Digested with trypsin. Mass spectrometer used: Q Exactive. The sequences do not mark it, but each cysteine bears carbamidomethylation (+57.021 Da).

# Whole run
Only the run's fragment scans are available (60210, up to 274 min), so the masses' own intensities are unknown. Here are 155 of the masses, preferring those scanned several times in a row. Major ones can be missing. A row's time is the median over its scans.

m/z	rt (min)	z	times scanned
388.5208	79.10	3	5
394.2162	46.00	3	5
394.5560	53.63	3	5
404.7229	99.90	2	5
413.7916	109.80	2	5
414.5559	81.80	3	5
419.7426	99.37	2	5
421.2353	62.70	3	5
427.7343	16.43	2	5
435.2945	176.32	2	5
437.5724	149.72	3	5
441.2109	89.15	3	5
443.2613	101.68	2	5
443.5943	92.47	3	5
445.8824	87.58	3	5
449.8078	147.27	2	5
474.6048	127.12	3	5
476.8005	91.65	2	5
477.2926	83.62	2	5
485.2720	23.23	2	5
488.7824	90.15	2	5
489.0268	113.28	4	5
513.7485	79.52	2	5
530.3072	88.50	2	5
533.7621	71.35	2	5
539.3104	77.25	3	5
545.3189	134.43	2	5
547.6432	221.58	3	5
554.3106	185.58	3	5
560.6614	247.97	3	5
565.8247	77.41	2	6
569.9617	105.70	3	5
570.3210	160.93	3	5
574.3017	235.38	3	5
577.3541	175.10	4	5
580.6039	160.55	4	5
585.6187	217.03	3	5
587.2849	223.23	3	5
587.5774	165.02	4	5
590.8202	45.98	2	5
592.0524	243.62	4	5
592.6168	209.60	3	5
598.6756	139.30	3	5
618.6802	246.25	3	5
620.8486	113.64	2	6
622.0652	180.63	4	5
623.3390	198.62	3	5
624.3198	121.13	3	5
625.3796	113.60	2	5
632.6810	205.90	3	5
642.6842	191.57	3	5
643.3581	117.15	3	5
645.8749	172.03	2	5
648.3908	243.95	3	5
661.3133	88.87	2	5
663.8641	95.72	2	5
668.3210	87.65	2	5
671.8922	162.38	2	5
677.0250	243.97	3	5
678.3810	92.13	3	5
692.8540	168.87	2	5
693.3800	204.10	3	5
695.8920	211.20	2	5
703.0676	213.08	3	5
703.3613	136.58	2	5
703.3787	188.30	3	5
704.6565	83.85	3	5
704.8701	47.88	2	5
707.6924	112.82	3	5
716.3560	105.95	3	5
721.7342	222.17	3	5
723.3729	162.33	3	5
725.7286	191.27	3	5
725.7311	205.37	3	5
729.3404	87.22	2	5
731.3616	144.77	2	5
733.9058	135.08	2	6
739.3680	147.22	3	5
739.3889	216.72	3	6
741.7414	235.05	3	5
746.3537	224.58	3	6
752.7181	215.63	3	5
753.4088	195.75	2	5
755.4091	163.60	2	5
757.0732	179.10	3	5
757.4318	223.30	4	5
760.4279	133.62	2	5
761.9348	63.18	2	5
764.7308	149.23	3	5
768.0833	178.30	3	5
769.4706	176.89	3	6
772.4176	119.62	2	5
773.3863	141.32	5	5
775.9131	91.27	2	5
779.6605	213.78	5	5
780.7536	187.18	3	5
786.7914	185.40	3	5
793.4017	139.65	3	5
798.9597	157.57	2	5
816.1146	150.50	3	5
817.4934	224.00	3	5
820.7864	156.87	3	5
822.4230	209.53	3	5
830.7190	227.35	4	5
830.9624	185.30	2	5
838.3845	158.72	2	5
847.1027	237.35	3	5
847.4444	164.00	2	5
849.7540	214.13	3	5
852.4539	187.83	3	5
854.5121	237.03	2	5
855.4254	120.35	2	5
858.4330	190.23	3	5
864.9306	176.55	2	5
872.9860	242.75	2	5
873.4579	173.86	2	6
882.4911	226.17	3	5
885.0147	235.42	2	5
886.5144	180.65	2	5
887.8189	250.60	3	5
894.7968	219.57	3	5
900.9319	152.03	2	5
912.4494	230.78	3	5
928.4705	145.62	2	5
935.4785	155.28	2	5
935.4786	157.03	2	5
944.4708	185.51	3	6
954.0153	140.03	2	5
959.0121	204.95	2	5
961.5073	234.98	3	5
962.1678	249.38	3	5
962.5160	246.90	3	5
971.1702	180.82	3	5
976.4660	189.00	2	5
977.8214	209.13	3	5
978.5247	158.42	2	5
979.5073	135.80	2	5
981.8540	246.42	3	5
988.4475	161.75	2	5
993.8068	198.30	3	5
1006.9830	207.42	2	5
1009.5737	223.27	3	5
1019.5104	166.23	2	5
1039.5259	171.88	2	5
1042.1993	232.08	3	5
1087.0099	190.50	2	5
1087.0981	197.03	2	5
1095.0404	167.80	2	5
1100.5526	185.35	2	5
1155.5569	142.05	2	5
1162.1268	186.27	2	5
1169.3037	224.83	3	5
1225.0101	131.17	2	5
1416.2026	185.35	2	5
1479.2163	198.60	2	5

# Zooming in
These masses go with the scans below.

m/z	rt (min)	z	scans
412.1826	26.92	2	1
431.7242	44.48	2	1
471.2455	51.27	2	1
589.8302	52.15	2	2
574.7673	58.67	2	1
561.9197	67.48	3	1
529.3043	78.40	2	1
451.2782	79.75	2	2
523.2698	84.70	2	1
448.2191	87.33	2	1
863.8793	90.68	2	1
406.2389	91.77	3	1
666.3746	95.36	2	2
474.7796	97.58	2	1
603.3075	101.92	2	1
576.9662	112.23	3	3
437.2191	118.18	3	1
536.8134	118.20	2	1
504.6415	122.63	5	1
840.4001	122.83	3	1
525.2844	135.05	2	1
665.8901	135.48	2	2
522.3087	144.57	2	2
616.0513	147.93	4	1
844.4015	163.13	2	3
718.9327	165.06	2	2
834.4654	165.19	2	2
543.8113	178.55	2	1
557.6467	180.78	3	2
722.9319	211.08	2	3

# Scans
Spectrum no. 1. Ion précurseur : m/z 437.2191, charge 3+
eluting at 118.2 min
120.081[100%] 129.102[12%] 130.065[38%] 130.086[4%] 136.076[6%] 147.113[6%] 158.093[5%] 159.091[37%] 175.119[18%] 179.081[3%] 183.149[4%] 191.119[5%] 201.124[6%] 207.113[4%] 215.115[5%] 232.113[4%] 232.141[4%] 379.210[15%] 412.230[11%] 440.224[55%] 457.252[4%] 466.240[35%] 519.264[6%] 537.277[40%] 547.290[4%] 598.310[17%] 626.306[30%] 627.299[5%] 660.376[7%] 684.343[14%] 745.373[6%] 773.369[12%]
Proposed peptide: RGPEWFASFGR
Reliability: almost certain, 99%
Identified fragments:
Imm-F 120.08
y1-NH3 158.09
Imm-W 159.09
y1 175.12
y2-NH3 215.12
y2 232.14
y3 379.21
a4 412.23
b4 440.22
y4 466.24
y5-H2O 519.26
y5 537.28
a5 598.31
b5 626.31
y6 684.34
a6 745.37
b6 773.37

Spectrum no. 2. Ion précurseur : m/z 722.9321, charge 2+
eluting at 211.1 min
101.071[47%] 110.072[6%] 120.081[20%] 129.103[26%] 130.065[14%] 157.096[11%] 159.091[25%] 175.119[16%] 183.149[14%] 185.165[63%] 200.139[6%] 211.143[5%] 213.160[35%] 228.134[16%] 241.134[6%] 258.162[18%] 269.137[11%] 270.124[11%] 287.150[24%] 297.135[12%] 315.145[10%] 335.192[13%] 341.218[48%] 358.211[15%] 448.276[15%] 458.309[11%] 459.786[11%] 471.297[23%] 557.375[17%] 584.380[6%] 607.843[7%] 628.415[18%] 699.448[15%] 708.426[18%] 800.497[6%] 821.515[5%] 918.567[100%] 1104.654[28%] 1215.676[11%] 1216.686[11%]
Proposed peptide: LVQWPLFLLTSK
Reliability: almost certain, 99%
Identified fragments:
Imm-Q 101.07
Imm-F 120.08
y1-H2O 129.10
Imm-W 159.09
internal-PL-CO 183.15
a2 185.17
internal-VQ-CO 200.14
internal-PL 211.14
b2 213.16
internal-VQ 228.13
internal-QW-CO 287.15
internal-QW 315.15
y3 335.19
b3 341.22
internal-PLF 358.21
y4 448.28
y8^2 459.79
internal-PLFL 471.30
internal-PLFLL 584.38
y10-H2O^2 607.84
y6 708.43
y7 821.52
y8 918.57
y9 1104.65
y10-NH3 1215.68
y10-NH3 13C 1216.69

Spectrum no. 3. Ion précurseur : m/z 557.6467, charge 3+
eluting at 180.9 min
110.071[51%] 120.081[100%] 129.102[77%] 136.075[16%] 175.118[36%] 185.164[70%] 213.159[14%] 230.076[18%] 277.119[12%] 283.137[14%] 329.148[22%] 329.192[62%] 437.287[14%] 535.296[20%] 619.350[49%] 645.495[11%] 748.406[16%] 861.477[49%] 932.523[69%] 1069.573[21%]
Proposed peptide: VLEFLHALEPLAYR
Reliability: almost certain, 99%
Identified fragments:
Imm-H 110.07
Imm-F 120.08
Imm-Y 136.08
y1 175.12
a2 185.16
b2 213.16
internal-EF 277.12
y9^2 535.30
y5 619.35
y6 748.41
y7 861.48
y8 932.52
y9 1069.57

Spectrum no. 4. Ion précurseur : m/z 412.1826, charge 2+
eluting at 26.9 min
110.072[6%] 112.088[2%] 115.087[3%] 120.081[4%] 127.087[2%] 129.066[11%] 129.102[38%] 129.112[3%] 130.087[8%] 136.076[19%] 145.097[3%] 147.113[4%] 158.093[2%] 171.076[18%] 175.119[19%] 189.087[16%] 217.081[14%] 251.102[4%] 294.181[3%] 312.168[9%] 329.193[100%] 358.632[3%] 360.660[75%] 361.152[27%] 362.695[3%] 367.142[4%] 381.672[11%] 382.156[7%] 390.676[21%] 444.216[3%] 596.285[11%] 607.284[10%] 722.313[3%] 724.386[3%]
Proposed peptide: TDYDPGR
Reliability: almost certain, 99%
Identified fragments:
Imm-R-NH3 112.09
Imm-R 129.11
Imm-Y 136.08
y1-NH3 158.09
y1 175.12
a2 189.09
b2 217.08
y3-NH3 312.17
y3 329.19
y4 444.22
y5 607.28
y6 722.31

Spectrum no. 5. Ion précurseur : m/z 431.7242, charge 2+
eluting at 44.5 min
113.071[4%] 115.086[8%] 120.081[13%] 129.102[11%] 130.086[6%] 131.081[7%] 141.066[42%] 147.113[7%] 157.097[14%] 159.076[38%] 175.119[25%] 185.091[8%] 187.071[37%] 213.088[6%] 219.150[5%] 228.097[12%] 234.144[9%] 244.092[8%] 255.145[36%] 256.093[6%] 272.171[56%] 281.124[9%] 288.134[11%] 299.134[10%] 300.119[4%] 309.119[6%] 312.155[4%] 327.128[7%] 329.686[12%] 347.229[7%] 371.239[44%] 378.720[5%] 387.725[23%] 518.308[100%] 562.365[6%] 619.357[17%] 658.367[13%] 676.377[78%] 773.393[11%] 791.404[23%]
Proposed peptide: ADGTFVPR
Reliability: almost certain, 99%
Identified fragments:
Imm-F 120.08
a2 159.08
y1 175.12
b2 187.07
b3 244.09
y2-NH3 255.15
y2 272.17
b4-H2O 327.13
y6-H2O^2 329.69
y3 371.24
y4 518.31
y5 619.36
y6-H2O 658.37
y6 676.38
y7-H2O 773.39
y7 791.40

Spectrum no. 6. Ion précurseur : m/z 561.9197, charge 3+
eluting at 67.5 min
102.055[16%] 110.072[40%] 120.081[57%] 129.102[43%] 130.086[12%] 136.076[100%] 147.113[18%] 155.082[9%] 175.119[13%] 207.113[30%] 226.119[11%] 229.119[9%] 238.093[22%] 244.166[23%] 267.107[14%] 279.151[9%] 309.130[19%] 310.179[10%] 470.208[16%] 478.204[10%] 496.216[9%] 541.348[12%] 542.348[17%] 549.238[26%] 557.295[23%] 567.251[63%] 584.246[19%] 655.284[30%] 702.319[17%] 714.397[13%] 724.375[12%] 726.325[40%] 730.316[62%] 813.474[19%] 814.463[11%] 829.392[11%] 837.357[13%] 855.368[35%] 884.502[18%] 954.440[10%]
Proposed peptide: HEAASAYVEAANCYK
Reliability: almost certain, 99%
Identified fragments:
Imm-E 102.06
Imm-H 110.07
y1-H2O 129.10
y1-NH3 130.09
Imm-Y 136.08
y1 147.11
internal-VE 229.12
b2 267.11
y2 310.18
y3 470.21
b5-H2O 478.20
b5 496.22
b6-H2O 549.24
b6 567.25
y4 584.25
y5 655.28
a7 702.32
y6 726.33
b7 730.32
b8 829.39
y7-H2O 837.36
y7 855.37
y8 954.44

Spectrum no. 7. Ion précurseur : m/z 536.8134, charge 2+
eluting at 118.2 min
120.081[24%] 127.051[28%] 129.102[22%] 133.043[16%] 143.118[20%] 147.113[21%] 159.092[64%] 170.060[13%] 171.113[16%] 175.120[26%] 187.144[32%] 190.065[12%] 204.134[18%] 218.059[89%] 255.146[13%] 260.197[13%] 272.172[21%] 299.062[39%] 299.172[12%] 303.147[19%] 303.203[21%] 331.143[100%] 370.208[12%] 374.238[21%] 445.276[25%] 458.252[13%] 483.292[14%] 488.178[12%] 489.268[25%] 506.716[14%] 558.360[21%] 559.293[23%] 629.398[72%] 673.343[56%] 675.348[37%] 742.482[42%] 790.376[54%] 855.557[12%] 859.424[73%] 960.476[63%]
Proposed peptide: CGLIAIANLK
Reliability: almost certain, 99%
Identified fragments:
y1-H2O 129.10
a1 133.04
y1 147.11
a2 190.07
b2 218.06
y2 260.20
internal-IAN 299.17
a3 303.15
b3 331.14
internal-AIAN 370.21
y3 374.24
y4 445.28
y5 558.36
y6 629.40
y7 742.48

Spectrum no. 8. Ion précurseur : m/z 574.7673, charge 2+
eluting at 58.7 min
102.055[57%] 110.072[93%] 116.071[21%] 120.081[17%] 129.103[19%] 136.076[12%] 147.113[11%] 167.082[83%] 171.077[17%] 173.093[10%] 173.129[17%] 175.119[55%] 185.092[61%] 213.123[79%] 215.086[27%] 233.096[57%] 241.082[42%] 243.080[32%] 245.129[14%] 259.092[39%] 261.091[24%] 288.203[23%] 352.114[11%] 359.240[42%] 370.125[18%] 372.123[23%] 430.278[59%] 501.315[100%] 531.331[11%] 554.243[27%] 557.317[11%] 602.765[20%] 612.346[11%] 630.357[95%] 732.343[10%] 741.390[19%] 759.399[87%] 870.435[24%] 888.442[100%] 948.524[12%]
Proposed peptide: EMEEEAAALR
Reliability: almost certain, 99%
Identified fragments:
a1 102.06
y1 175.12
a2 233.10
internal-EE-H2O 241.08
b2-H2O 243.08
internal-EE 259.09
b2 261.09
y2 288.20
y3 359.24
b3-H2O 372.12
y4 430.28
y5 501.32
y6-H2O 612.35
y6 630.36
y7-H2O 741.39
y7 759.40
y8-H2O 870.44
y8 888.44

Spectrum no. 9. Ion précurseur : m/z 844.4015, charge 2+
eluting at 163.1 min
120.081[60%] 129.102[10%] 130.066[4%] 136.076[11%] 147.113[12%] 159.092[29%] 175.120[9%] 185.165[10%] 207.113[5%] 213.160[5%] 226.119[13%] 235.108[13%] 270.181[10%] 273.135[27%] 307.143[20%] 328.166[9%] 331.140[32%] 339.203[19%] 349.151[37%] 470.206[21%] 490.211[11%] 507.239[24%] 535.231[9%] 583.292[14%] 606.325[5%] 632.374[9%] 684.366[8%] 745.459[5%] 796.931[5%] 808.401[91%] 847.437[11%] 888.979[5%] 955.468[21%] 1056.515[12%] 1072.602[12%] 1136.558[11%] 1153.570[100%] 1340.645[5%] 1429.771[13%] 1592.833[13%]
Proposed peptide: FSNWPTFPQLYCK
Reliability: almost certain, 99%
Identified fragments:
Imm-F 120.08
y1-H2O 129.10
Imm-Y 136.08
y1 147.11
Imm-W 159.09
a2 207.11
internal-PQ 226.12
b2 235.11
y2 307.14
b3-H2O 331.14
internal-PQL 339.20
b3 349.15
y3 470.21
b4 535.23
y4 583.29
internal-PTFPQL 684.37
y6 808.40
y7 955.47
y8 1056.52
y9 1153.57

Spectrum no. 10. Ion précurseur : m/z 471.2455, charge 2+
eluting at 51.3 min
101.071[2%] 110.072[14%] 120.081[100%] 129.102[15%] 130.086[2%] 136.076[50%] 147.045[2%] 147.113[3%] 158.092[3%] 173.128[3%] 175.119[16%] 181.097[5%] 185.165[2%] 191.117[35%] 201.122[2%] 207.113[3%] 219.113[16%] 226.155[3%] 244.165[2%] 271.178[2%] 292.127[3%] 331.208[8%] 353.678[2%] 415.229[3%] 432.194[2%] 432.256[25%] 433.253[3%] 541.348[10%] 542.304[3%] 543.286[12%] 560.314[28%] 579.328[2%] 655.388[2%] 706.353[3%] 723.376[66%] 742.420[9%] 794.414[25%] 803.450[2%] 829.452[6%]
Proposed peptide: FAYQTGVR
Reliability: almost certain, 99%
Identified fragments:
Imm-Q 101.07
Imm-F 120.08
Imm-Y 136.08
y1-NH3 158.09
y1 175.12
a2 191.12
b2 219.11
internal-YQ 292.13
y3 331.21
y6-NH3^2 353.68
y4-NH3 415.23
y4 432.26
y5-H2O 542.30
y5-NH3 543.29
y5 560.31
y6-NH3 706.35
y6 723.38
y7 794.41

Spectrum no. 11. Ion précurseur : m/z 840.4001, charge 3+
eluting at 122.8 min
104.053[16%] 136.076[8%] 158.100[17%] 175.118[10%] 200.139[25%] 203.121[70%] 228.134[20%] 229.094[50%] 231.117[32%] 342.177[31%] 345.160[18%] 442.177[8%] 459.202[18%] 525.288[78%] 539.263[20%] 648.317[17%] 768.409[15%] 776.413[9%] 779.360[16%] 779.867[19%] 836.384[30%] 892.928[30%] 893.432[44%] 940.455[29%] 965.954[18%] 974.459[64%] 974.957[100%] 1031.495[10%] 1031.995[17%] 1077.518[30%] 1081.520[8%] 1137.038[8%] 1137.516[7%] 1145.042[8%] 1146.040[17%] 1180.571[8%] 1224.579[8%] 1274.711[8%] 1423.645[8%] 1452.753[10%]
Proposed peptide: MVNNIYLNFDAFHGDKDHGGVR
Reliability: more likely than not, 75%
Next best: other (less likely, 25%)
Identified fragments:
Imm-M 104.05
Imm-Y 136.08
y1 175.12
internal-NI-CO 200.14
a2 203.12
internal-NI 228.13
internal-NN 229.09
b2 231.12
internal-NNI 342.18
b3 345.16
b4-NH3 442.18
b4 459.20
y5 525.29
y10^2 539.26
y12^2 648.32
y7 768.41
y14^2 779.36
y14^2 13C 779.87
y15^2 836.38
y16^2 892.93
y16^2 13C 893.43
y9 940.46
y17-NH3^2 965.95
y17^2 974.46
y17^2 13C 974.96
y10 1077.52
y20^2 1145.04
b10 1224.58

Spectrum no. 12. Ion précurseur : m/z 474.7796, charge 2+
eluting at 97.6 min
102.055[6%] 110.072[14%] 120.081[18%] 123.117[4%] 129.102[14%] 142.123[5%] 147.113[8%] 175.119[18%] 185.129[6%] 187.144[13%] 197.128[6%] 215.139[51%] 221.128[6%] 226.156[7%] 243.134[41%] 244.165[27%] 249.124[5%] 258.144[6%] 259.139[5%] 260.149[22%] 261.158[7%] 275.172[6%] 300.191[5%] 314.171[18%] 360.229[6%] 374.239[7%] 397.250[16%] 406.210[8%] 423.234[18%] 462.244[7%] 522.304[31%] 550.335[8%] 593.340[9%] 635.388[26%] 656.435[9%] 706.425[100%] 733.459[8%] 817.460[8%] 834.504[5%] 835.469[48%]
Proposed peptide: IEALVFTR
Reliability: almost certain, 99%
Identified fragments:
Imm-E 102.06
Imm-F 120.08
y1 175.12
internal-AL 185.13
a2 215.14
internal-FT-CO 221.13
b2 243.13
internal-FT 249.12
y2-NH3 259.14
b3 314.17
internal-LVF 360.23
y3-NH3 406.21
y3 423.23
y4 522.30
y5 635.39
y6 706.43
y7-H2O 817.46
y7 835.47

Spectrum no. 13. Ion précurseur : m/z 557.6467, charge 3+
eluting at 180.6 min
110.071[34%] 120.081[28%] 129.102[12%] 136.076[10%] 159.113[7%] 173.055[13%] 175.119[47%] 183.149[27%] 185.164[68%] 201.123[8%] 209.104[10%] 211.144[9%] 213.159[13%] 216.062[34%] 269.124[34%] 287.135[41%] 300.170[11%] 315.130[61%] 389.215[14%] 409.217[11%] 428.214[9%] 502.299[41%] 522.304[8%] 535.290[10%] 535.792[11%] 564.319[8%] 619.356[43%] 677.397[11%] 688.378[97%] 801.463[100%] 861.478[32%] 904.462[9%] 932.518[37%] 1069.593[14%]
The same precursor as scan 3 and at about the same time. Shared peaks include scan 3's b2, y1, y5, y7, y8, y9 and y9^2.
Proposed peptide: VLEFLHALEPLAYR
Reliability: almost certain, 99%
Identified fragments:
Imm-H 110.07
Imm-F 120.08
Imm-Y 136.08
y1 175.12
a2 185.16
b2 213.16
y3 409.22
y4 522.30
y9^2 535.29
y9^2 13C 535.79
y5 619.36
y7 861.48
y8 932.52
y9 1069.59

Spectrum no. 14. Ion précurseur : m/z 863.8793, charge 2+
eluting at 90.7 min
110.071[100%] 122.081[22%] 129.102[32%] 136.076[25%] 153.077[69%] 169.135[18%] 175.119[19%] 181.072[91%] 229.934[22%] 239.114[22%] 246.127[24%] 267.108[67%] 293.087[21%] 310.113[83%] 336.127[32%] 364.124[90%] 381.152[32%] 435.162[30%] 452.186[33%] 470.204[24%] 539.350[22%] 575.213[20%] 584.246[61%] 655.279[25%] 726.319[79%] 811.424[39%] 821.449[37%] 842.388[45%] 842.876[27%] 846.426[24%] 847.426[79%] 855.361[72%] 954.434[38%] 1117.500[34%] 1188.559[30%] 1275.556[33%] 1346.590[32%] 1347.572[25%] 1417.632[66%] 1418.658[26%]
Relative to scan 6, the neutral mass is about 43.01 Da heavier. The peaks in common include that scan's y3, y4, y5, y6, y7 and y8. Shifted by that mass: that scan's b2 to 310.11.
Proposed peptide: [Carbamyl]-HEAASAYVEAANCYK
Reliability: more likely than not, 80%
Next best: other (less likely, 20%)
Identified fragments:
Imm-H 110.07
y1-H2O 129.10
Imm-Y 136.08
a1 153.08
b1 181.07
b2 310.11
b3 381.15
b4 452.19
y3 470.20
y4 584.25
y5 655.28
y6 726.32
y7 855.36
y8 954.43
y9 1117.50
y11 1275.56
y12 1346.59
y13 1417.63

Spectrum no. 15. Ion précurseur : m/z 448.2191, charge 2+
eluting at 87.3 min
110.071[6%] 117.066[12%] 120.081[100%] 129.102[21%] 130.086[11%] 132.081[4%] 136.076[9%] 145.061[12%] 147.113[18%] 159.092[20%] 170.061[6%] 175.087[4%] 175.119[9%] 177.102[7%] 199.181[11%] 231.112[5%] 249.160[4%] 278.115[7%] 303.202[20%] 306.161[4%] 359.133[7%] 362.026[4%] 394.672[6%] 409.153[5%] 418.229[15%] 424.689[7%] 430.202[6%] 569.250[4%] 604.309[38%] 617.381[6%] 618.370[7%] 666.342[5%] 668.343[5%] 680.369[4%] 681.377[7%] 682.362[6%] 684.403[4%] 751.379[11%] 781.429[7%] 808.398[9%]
Proposed peptide: SGFWDGVK
Reliability: almost certain, 99%
Identified fragments:
a2 117.07
Imm-F 120.08
y1-H2O 129.10
y1-NH3 130.09
b2 145.06
y1 147.11
Imm-W 159.09
y3 303.20
internal-WDG 359.13
y4 418.23
y5 604.31
y6 751.38
y7 808.40

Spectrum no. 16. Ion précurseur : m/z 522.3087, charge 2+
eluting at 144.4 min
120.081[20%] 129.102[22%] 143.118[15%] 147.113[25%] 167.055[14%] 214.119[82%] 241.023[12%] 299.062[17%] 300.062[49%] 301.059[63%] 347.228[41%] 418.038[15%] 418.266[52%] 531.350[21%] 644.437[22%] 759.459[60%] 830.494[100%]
Proposed peptide: GGVADLIASIK
Reliability: almost certain, 99%
Identified fragments:
y1-H2O 129.10
y1 147.11
b3 214.12
y3 347.23
y4 418.27
y5 531.35
y6 644.44
y7 759.46
y8 830.49

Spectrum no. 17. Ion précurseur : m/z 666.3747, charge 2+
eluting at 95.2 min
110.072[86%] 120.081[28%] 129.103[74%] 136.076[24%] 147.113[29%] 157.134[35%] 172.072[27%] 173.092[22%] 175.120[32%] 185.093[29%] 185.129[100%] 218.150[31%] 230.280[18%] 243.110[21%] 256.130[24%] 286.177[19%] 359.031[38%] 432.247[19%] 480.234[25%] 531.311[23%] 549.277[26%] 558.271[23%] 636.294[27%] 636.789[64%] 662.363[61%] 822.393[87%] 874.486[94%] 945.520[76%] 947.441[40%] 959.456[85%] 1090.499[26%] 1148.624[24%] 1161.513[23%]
Proposed peptide: IATTATEIVDVAK
Reliability: almost certain, 99%
Identified fragments:
y1-H2O 129.10
y1 147.11
a2 157.13
b2 185.13
y2 218.15
b3 286.18
y4 432.25
y5 531.31
y8 874.49
y9 945.52

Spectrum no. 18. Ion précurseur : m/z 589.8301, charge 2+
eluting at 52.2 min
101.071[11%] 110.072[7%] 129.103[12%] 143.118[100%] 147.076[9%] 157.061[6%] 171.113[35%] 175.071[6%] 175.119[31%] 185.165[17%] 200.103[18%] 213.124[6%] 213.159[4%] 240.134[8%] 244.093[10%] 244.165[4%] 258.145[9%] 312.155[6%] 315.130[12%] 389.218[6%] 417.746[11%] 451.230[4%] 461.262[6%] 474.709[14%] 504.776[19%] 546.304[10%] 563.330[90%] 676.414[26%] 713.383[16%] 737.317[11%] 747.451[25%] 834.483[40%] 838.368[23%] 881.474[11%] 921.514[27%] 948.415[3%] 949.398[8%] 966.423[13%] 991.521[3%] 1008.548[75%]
Proposed peptide: GISSSAIPYKR
Reliability: about even, 50%
Next best: GISSSALPYKR (about even, 50%)
The I/L forms fit the peaks equally well.
Identified fragments for the first candidate:
a2 143.12
internal-SS-CO 147.08
internal-SS-H2O 157.06
b2 171.11
internal-SS 175.07
y1 175.12
b3-H2O 240.13
b3 258.15
internal-PYK 389.22
y7^2 417.75
y8^2 461.26
y9^2 504.78
y4-NH3 546.30
y4 563.33
y5 676.41
b8 713.38
y6 747.45
y7 834.48
y8 921.51
y9-NH3 991.52
y9 1008.55

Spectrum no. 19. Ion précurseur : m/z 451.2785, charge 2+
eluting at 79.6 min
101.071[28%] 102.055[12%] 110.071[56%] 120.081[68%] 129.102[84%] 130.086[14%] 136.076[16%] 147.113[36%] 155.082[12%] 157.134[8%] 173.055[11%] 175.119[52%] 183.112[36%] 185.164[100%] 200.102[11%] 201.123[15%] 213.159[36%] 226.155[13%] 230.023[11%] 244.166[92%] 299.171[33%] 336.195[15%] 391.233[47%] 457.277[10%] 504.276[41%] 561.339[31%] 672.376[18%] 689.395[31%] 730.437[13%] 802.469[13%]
Proposed peptide: VLQAVFPK
Reliability: almost certain, 99%
Identified fragments:
Imm-Q 101.07
Imm-F 120.08
y1-H2O 129.10
y1-NH3 130.09
y1 147.11
a2 185.16
internal-QA 200.10
b2 213.16
y2-H2O 226.16
y2 244.17
internal-QAV 299.17
y3 391.23
y5 561.34
y6-NH3 672.38
y6 689.40
y7 802.47

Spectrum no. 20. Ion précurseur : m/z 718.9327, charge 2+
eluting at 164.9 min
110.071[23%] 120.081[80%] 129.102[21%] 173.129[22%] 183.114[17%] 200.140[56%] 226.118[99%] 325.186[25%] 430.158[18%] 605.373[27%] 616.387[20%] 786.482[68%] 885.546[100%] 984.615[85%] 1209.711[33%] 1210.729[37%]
Proposed peptide: NLPQVVGIQSLLR
Reliability: almost certain, 99%
Identified fragments:
a2 200.14
internal-PQ 226.12
b3 325.19
y11^2 605.37
y5 616.39
y7 786.48
y8 885.55
y9 984.62
y11 1209.71

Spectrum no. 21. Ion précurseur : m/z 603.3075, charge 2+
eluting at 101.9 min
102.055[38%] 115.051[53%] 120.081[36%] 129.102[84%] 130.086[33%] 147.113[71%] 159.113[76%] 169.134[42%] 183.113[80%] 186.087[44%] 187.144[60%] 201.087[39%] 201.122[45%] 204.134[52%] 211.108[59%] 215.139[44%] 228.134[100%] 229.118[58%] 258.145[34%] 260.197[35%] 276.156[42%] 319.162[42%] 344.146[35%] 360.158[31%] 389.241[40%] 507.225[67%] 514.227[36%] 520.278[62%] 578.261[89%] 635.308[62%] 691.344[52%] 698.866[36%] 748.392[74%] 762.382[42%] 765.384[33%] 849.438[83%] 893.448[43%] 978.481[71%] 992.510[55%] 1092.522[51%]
Proposed peptide: LNETLDMLEK
Reliability: almost certain, 99%
Identified fragments:
Imm-E 102.06
y1-H2O 129.10
y1-NH3 130.09
y1 147.11
b2-NH3 211.11
b2 228.13
y2-H2O 258.15
y2 276.16
internal-LDM 360.16
y3 389.24
y4 520.28
y5 635.31
y6 748.39
y7 849.44
y8 978.48
y9 1092.52

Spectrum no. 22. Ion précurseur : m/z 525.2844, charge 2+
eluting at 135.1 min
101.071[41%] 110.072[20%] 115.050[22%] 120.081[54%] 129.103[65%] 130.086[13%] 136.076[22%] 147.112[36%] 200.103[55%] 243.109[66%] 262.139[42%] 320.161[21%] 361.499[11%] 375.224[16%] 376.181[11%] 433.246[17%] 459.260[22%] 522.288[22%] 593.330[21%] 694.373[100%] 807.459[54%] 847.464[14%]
Proposed peptide: unidentified

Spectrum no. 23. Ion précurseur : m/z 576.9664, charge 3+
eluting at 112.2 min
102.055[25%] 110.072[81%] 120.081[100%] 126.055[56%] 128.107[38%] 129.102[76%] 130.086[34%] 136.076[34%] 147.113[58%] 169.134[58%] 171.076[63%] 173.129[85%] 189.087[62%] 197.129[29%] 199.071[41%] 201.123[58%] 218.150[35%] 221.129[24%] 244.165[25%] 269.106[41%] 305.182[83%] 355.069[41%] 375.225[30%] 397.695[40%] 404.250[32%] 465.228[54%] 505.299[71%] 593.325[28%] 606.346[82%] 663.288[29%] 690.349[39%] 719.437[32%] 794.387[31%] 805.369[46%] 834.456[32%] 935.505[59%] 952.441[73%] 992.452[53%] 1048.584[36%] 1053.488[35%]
Proposed peptide: ESPVMHITDLTTVSAK
Reliability: almost certain, 99%
Identified fragments:
a1 102.06
Imm-H 110.07
y1-H2O 129.10
y1-NH3 130.09
y1 147.11
internal-PV-CO 169.13
a2 189.09
internal-PV 197.13
b2-H2O 199.07
y2-NH3 201.12
y2 218.15
internal-MH 269.11
y3 305.18
b7^2 397.70
y4 404.25
internal-PVMH 465.23
y5 505.30
y11^2 593.33
y6 606.35
b6-H2O 663.29
y7 719.44
b7 794.39
y8 834.46
y9 935.51
b9-H2O 992.45
y10 1048.58

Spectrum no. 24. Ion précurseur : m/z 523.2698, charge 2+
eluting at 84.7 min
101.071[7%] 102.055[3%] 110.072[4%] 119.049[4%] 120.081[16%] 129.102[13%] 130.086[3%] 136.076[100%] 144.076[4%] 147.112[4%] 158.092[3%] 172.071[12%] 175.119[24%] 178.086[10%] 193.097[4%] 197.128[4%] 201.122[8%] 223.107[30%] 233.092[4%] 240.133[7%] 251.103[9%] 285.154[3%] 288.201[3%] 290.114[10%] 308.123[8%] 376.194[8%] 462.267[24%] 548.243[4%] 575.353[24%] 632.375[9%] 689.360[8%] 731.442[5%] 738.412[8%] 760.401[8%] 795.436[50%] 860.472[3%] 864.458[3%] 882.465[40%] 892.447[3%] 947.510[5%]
Proposed peptide: YSGYLSSLR
Reliability: almost certain, 99%
Identified fragments:
Imm-Y 136.08
y1-NH3 158.09
y1 175.12
internal-LS 201.12
a2 223.11
b2-H2O 233.09
b2 251.10
y2 288.20
b3-H2O 290.11
b3 308.12
y4 462.27
y5 575.35
y6 738.41
y7 795.44
y8-H2O 864.46
y8 882.47

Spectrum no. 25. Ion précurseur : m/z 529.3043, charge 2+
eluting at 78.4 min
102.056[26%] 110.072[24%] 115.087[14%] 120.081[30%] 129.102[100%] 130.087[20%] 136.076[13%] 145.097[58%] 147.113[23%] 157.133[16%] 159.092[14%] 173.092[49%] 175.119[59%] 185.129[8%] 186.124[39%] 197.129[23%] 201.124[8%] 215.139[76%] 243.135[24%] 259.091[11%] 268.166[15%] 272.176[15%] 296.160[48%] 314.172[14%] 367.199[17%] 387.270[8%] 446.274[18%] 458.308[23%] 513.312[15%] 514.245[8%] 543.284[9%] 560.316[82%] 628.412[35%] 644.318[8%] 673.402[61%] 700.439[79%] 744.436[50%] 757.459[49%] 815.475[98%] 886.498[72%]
Proposed peptide: ELAALNGTIR
Reliability: almost certain, 98%
Identified fragments:
a1 102.06
internal-LA-CO 157.13
y1 175.12
internal-LA 185.13
a2 215.14
b2 243.14
b3-H2O 296.16
b3 314.17
b4-H2O 367.20
y4 446.27
y5-NH3 543.28
y5 560.32
y6 673.40
y7 744.44
y8 815.48
Further peaks fit a co-eluting peptide: TAEEVAALVR (2+), giving b2 173.09, y3 387.27, y4 458.31, y6 628.41, y7 757.46, y8 886.50

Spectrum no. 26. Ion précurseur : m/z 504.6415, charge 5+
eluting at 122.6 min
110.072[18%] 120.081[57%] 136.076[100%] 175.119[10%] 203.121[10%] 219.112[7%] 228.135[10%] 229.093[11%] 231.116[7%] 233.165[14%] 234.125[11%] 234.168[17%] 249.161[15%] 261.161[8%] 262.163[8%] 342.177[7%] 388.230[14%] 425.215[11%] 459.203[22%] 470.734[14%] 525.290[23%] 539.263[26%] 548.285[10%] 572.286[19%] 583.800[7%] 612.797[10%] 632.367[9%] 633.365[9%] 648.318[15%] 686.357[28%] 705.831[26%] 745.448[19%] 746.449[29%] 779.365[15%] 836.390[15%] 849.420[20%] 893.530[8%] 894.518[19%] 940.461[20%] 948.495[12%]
Proposed peptide: MVNNIYLNFDAFHGDKDHGGVR
Reliability: more likely than not, 75%
Next best: other (less likely, 25%)
Identified fragments:
Imm-H 110.07
Imm-F 120.08
Imm-Y 136.08
y1 175.12
a2 203.12
internal-AF 219.11
internal-NI 228.14
internal-NN 229.09
b2 231.12
internal-NNI 342.18
y4 388.23
b4 459.20
y9^2 470.73
y5 525.29
y10^2 539.26
b5 572.29
y11^2 612.80
y12^2 648.32
y13^2 705.83
y14^2 779.37
y15^2 836.39
y9 940.46

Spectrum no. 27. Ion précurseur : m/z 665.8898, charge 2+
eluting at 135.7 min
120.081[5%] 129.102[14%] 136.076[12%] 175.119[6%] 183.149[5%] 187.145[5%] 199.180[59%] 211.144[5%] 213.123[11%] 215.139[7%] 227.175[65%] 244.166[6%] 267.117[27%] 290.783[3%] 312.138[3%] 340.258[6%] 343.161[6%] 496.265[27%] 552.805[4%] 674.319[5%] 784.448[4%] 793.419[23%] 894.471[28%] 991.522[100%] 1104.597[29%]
Proposed peptide: IILPTEGYIVGR
Reliability: highly likely, 90%
Identified fragments:
Imm-Y 136.08
y1 175.12
internal-LP-CO 183.15
a2 199.18
internal-LP 211.14
b2 227.18
b3 340.26
y9^2 496.27
y10^2 552.81
y7 793.42
y8 894.47
y9 991.52
y10 1104.60

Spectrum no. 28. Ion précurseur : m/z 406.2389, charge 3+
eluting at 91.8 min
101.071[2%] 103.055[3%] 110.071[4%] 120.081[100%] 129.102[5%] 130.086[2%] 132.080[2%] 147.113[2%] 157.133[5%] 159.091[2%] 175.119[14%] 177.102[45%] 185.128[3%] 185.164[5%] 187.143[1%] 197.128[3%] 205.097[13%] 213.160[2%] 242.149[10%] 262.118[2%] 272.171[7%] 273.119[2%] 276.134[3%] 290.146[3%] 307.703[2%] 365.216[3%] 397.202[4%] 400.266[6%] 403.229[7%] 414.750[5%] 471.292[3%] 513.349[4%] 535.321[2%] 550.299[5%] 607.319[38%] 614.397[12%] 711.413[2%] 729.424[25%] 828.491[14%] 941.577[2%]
Proposed peptide: no confident match

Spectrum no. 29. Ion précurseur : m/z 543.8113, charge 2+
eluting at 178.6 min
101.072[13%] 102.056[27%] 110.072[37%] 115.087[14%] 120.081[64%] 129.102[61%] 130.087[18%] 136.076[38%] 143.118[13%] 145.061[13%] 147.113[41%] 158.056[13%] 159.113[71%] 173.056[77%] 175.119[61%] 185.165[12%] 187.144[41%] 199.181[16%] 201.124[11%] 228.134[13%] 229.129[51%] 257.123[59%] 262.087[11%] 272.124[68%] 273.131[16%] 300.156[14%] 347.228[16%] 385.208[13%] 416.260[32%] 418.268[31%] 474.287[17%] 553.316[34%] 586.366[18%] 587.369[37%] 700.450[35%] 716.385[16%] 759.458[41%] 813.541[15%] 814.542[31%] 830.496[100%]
Relative to scan 16, the neutral mass is about 43.01 Da heavier. The peaks in common include scan 16's y1, y3, y4, y7 and y8. Moved by the same mass: that scan's b3 to 257.12.
Proposed peptide: [Carbamyl]-GGVADLIASIK
Reliability: more likely than not, 80%
Next best: other (less likely, 20%)
Identified fragments:
y1-H2O 129.10
y1-NH3 130.09
y1 147.11
b2 158.06
internal-GVA 228.13
a3 229.13
b3 257.12
internal-ADL 300.16
y3 347.23
y4 418.27
y7 759.46
y8 830.50

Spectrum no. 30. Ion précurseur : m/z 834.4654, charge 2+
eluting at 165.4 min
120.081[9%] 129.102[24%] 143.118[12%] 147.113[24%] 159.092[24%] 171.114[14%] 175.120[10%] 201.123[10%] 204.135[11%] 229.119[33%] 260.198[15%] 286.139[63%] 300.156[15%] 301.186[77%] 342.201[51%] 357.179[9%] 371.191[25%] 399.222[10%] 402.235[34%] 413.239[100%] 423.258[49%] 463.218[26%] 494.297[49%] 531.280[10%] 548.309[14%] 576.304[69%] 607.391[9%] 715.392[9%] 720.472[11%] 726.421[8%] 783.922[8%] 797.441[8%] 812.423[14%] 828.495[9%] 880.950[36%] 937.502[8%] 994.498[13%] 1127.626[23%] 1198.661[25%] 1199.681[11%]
Proposed peptide: AVDLAAGELLE[Methyl]VATPGK
Reliability: highly likely, 85%
Next best: other (less likely, 15%)
Identified fragments:
y1-H2O 129.10
a2 143.12
y1 147.11
b2 171.11
y2 204.14
b3 286.14
internal-DLA 300.16
y3 301.19
internal-DLAA 371.19
b4 399.22
y4 402.24
internal-GELL 413.24
y7 715.39
y8 828.50
y11 1127.63
y12 1198.66

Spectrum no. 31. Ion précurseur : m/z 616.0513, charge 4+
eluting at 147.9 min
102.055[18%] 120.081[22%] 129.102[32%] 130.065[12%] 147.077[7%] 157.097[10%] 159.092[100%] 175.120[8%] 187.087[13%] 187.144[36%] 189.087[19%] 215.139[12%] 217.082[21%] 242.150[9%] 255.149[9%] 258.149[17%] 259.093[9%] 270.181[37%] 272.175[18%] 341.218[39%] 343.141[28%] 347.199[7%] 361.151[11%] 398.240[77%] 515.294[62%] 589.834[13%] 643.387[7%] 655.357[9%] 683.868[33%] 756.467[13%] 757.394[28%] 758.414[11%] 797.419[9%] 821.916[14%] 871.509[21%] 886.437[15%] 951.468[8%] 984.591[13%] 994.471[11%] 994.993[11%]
Proposed peptide: SSWLSEEEFGMGHIDLKPATAR
Reliability: almost certain, 99%
Identified fragments:
Imm-E 102.06
Imm-F 120.08
a2 147.08
Imm-W 159.09
y1 175.12
internal-SE-CO 189.09
internal-SE 217.08
y5^2 258.15
internal-EE 259.09
b3-H2O 343.14
y3 347.20
b3 361.15
internal-KPAT 398.24
y5 515.29
y11^2 589.83
y6 643.39
y12^2 655.36
y13^2 683.87
y7 756.47
y14^2 757.39
y15^2 821.92
y8 871.51
y16^2 886.44
y9 984.59
y18^2 994.47

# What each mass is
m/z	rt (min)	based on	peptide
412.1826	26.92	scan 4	TDYDPGR
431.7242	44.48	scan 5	ADGTFVPR
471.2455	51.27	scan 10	FAYQTGVR
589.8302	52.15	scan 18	GISSSAIPYKR (I or L uncertain)
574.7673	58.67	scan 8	EMEEEAAALR
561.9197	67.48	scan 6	HEAASAYVEAANCYK
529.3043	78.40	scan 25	ELAALNGTIR
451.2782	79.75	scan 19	VLQAVFPK
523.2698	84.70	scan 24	YSGYLSSLR
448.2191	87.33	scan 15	SGFWDGVK
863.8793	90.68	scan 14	[Carbamyl]-HEAASAYVEAANCYK (uncertain)
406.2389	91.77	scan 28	unlabelled
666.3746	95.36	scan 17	IATTATEIVDVAK
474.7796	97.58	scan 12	IEALVFTR
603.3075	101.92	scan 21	LNETLDMLEK
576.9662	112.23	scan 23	ESPVMHITDLTTVSAK
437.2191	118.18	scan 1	RGPEWFASFGR
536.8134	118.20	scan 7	CGLIAIANLK
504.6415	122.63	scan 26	MVNNIYLNFDAFHGDKDHGGVR (uncertain)
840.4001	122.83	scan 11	MVNNIYLNFDAFHGDKDHGGVR (uncertain)
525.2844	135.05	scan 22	unlabelled
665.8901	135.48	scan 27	IILPTEGYIVGR
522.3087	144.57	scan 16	GGVADLIASIK
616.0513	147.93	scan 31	SSWLSEEEFGMGHIDLKPATAR
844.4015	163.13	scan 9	FSNWPTFPQLYCK
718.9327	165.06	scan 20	NLPQVVGIQSLLR
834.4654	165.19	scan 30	AVDLAAGELLE[Methyl]VATPGK
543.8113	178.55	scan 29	[Carbamyl]-GGVADLIASIK (uncertain)
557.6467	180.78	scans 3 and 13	VLEFLHALEPLAYR
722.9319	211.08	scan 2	LVQWPLFLLTSK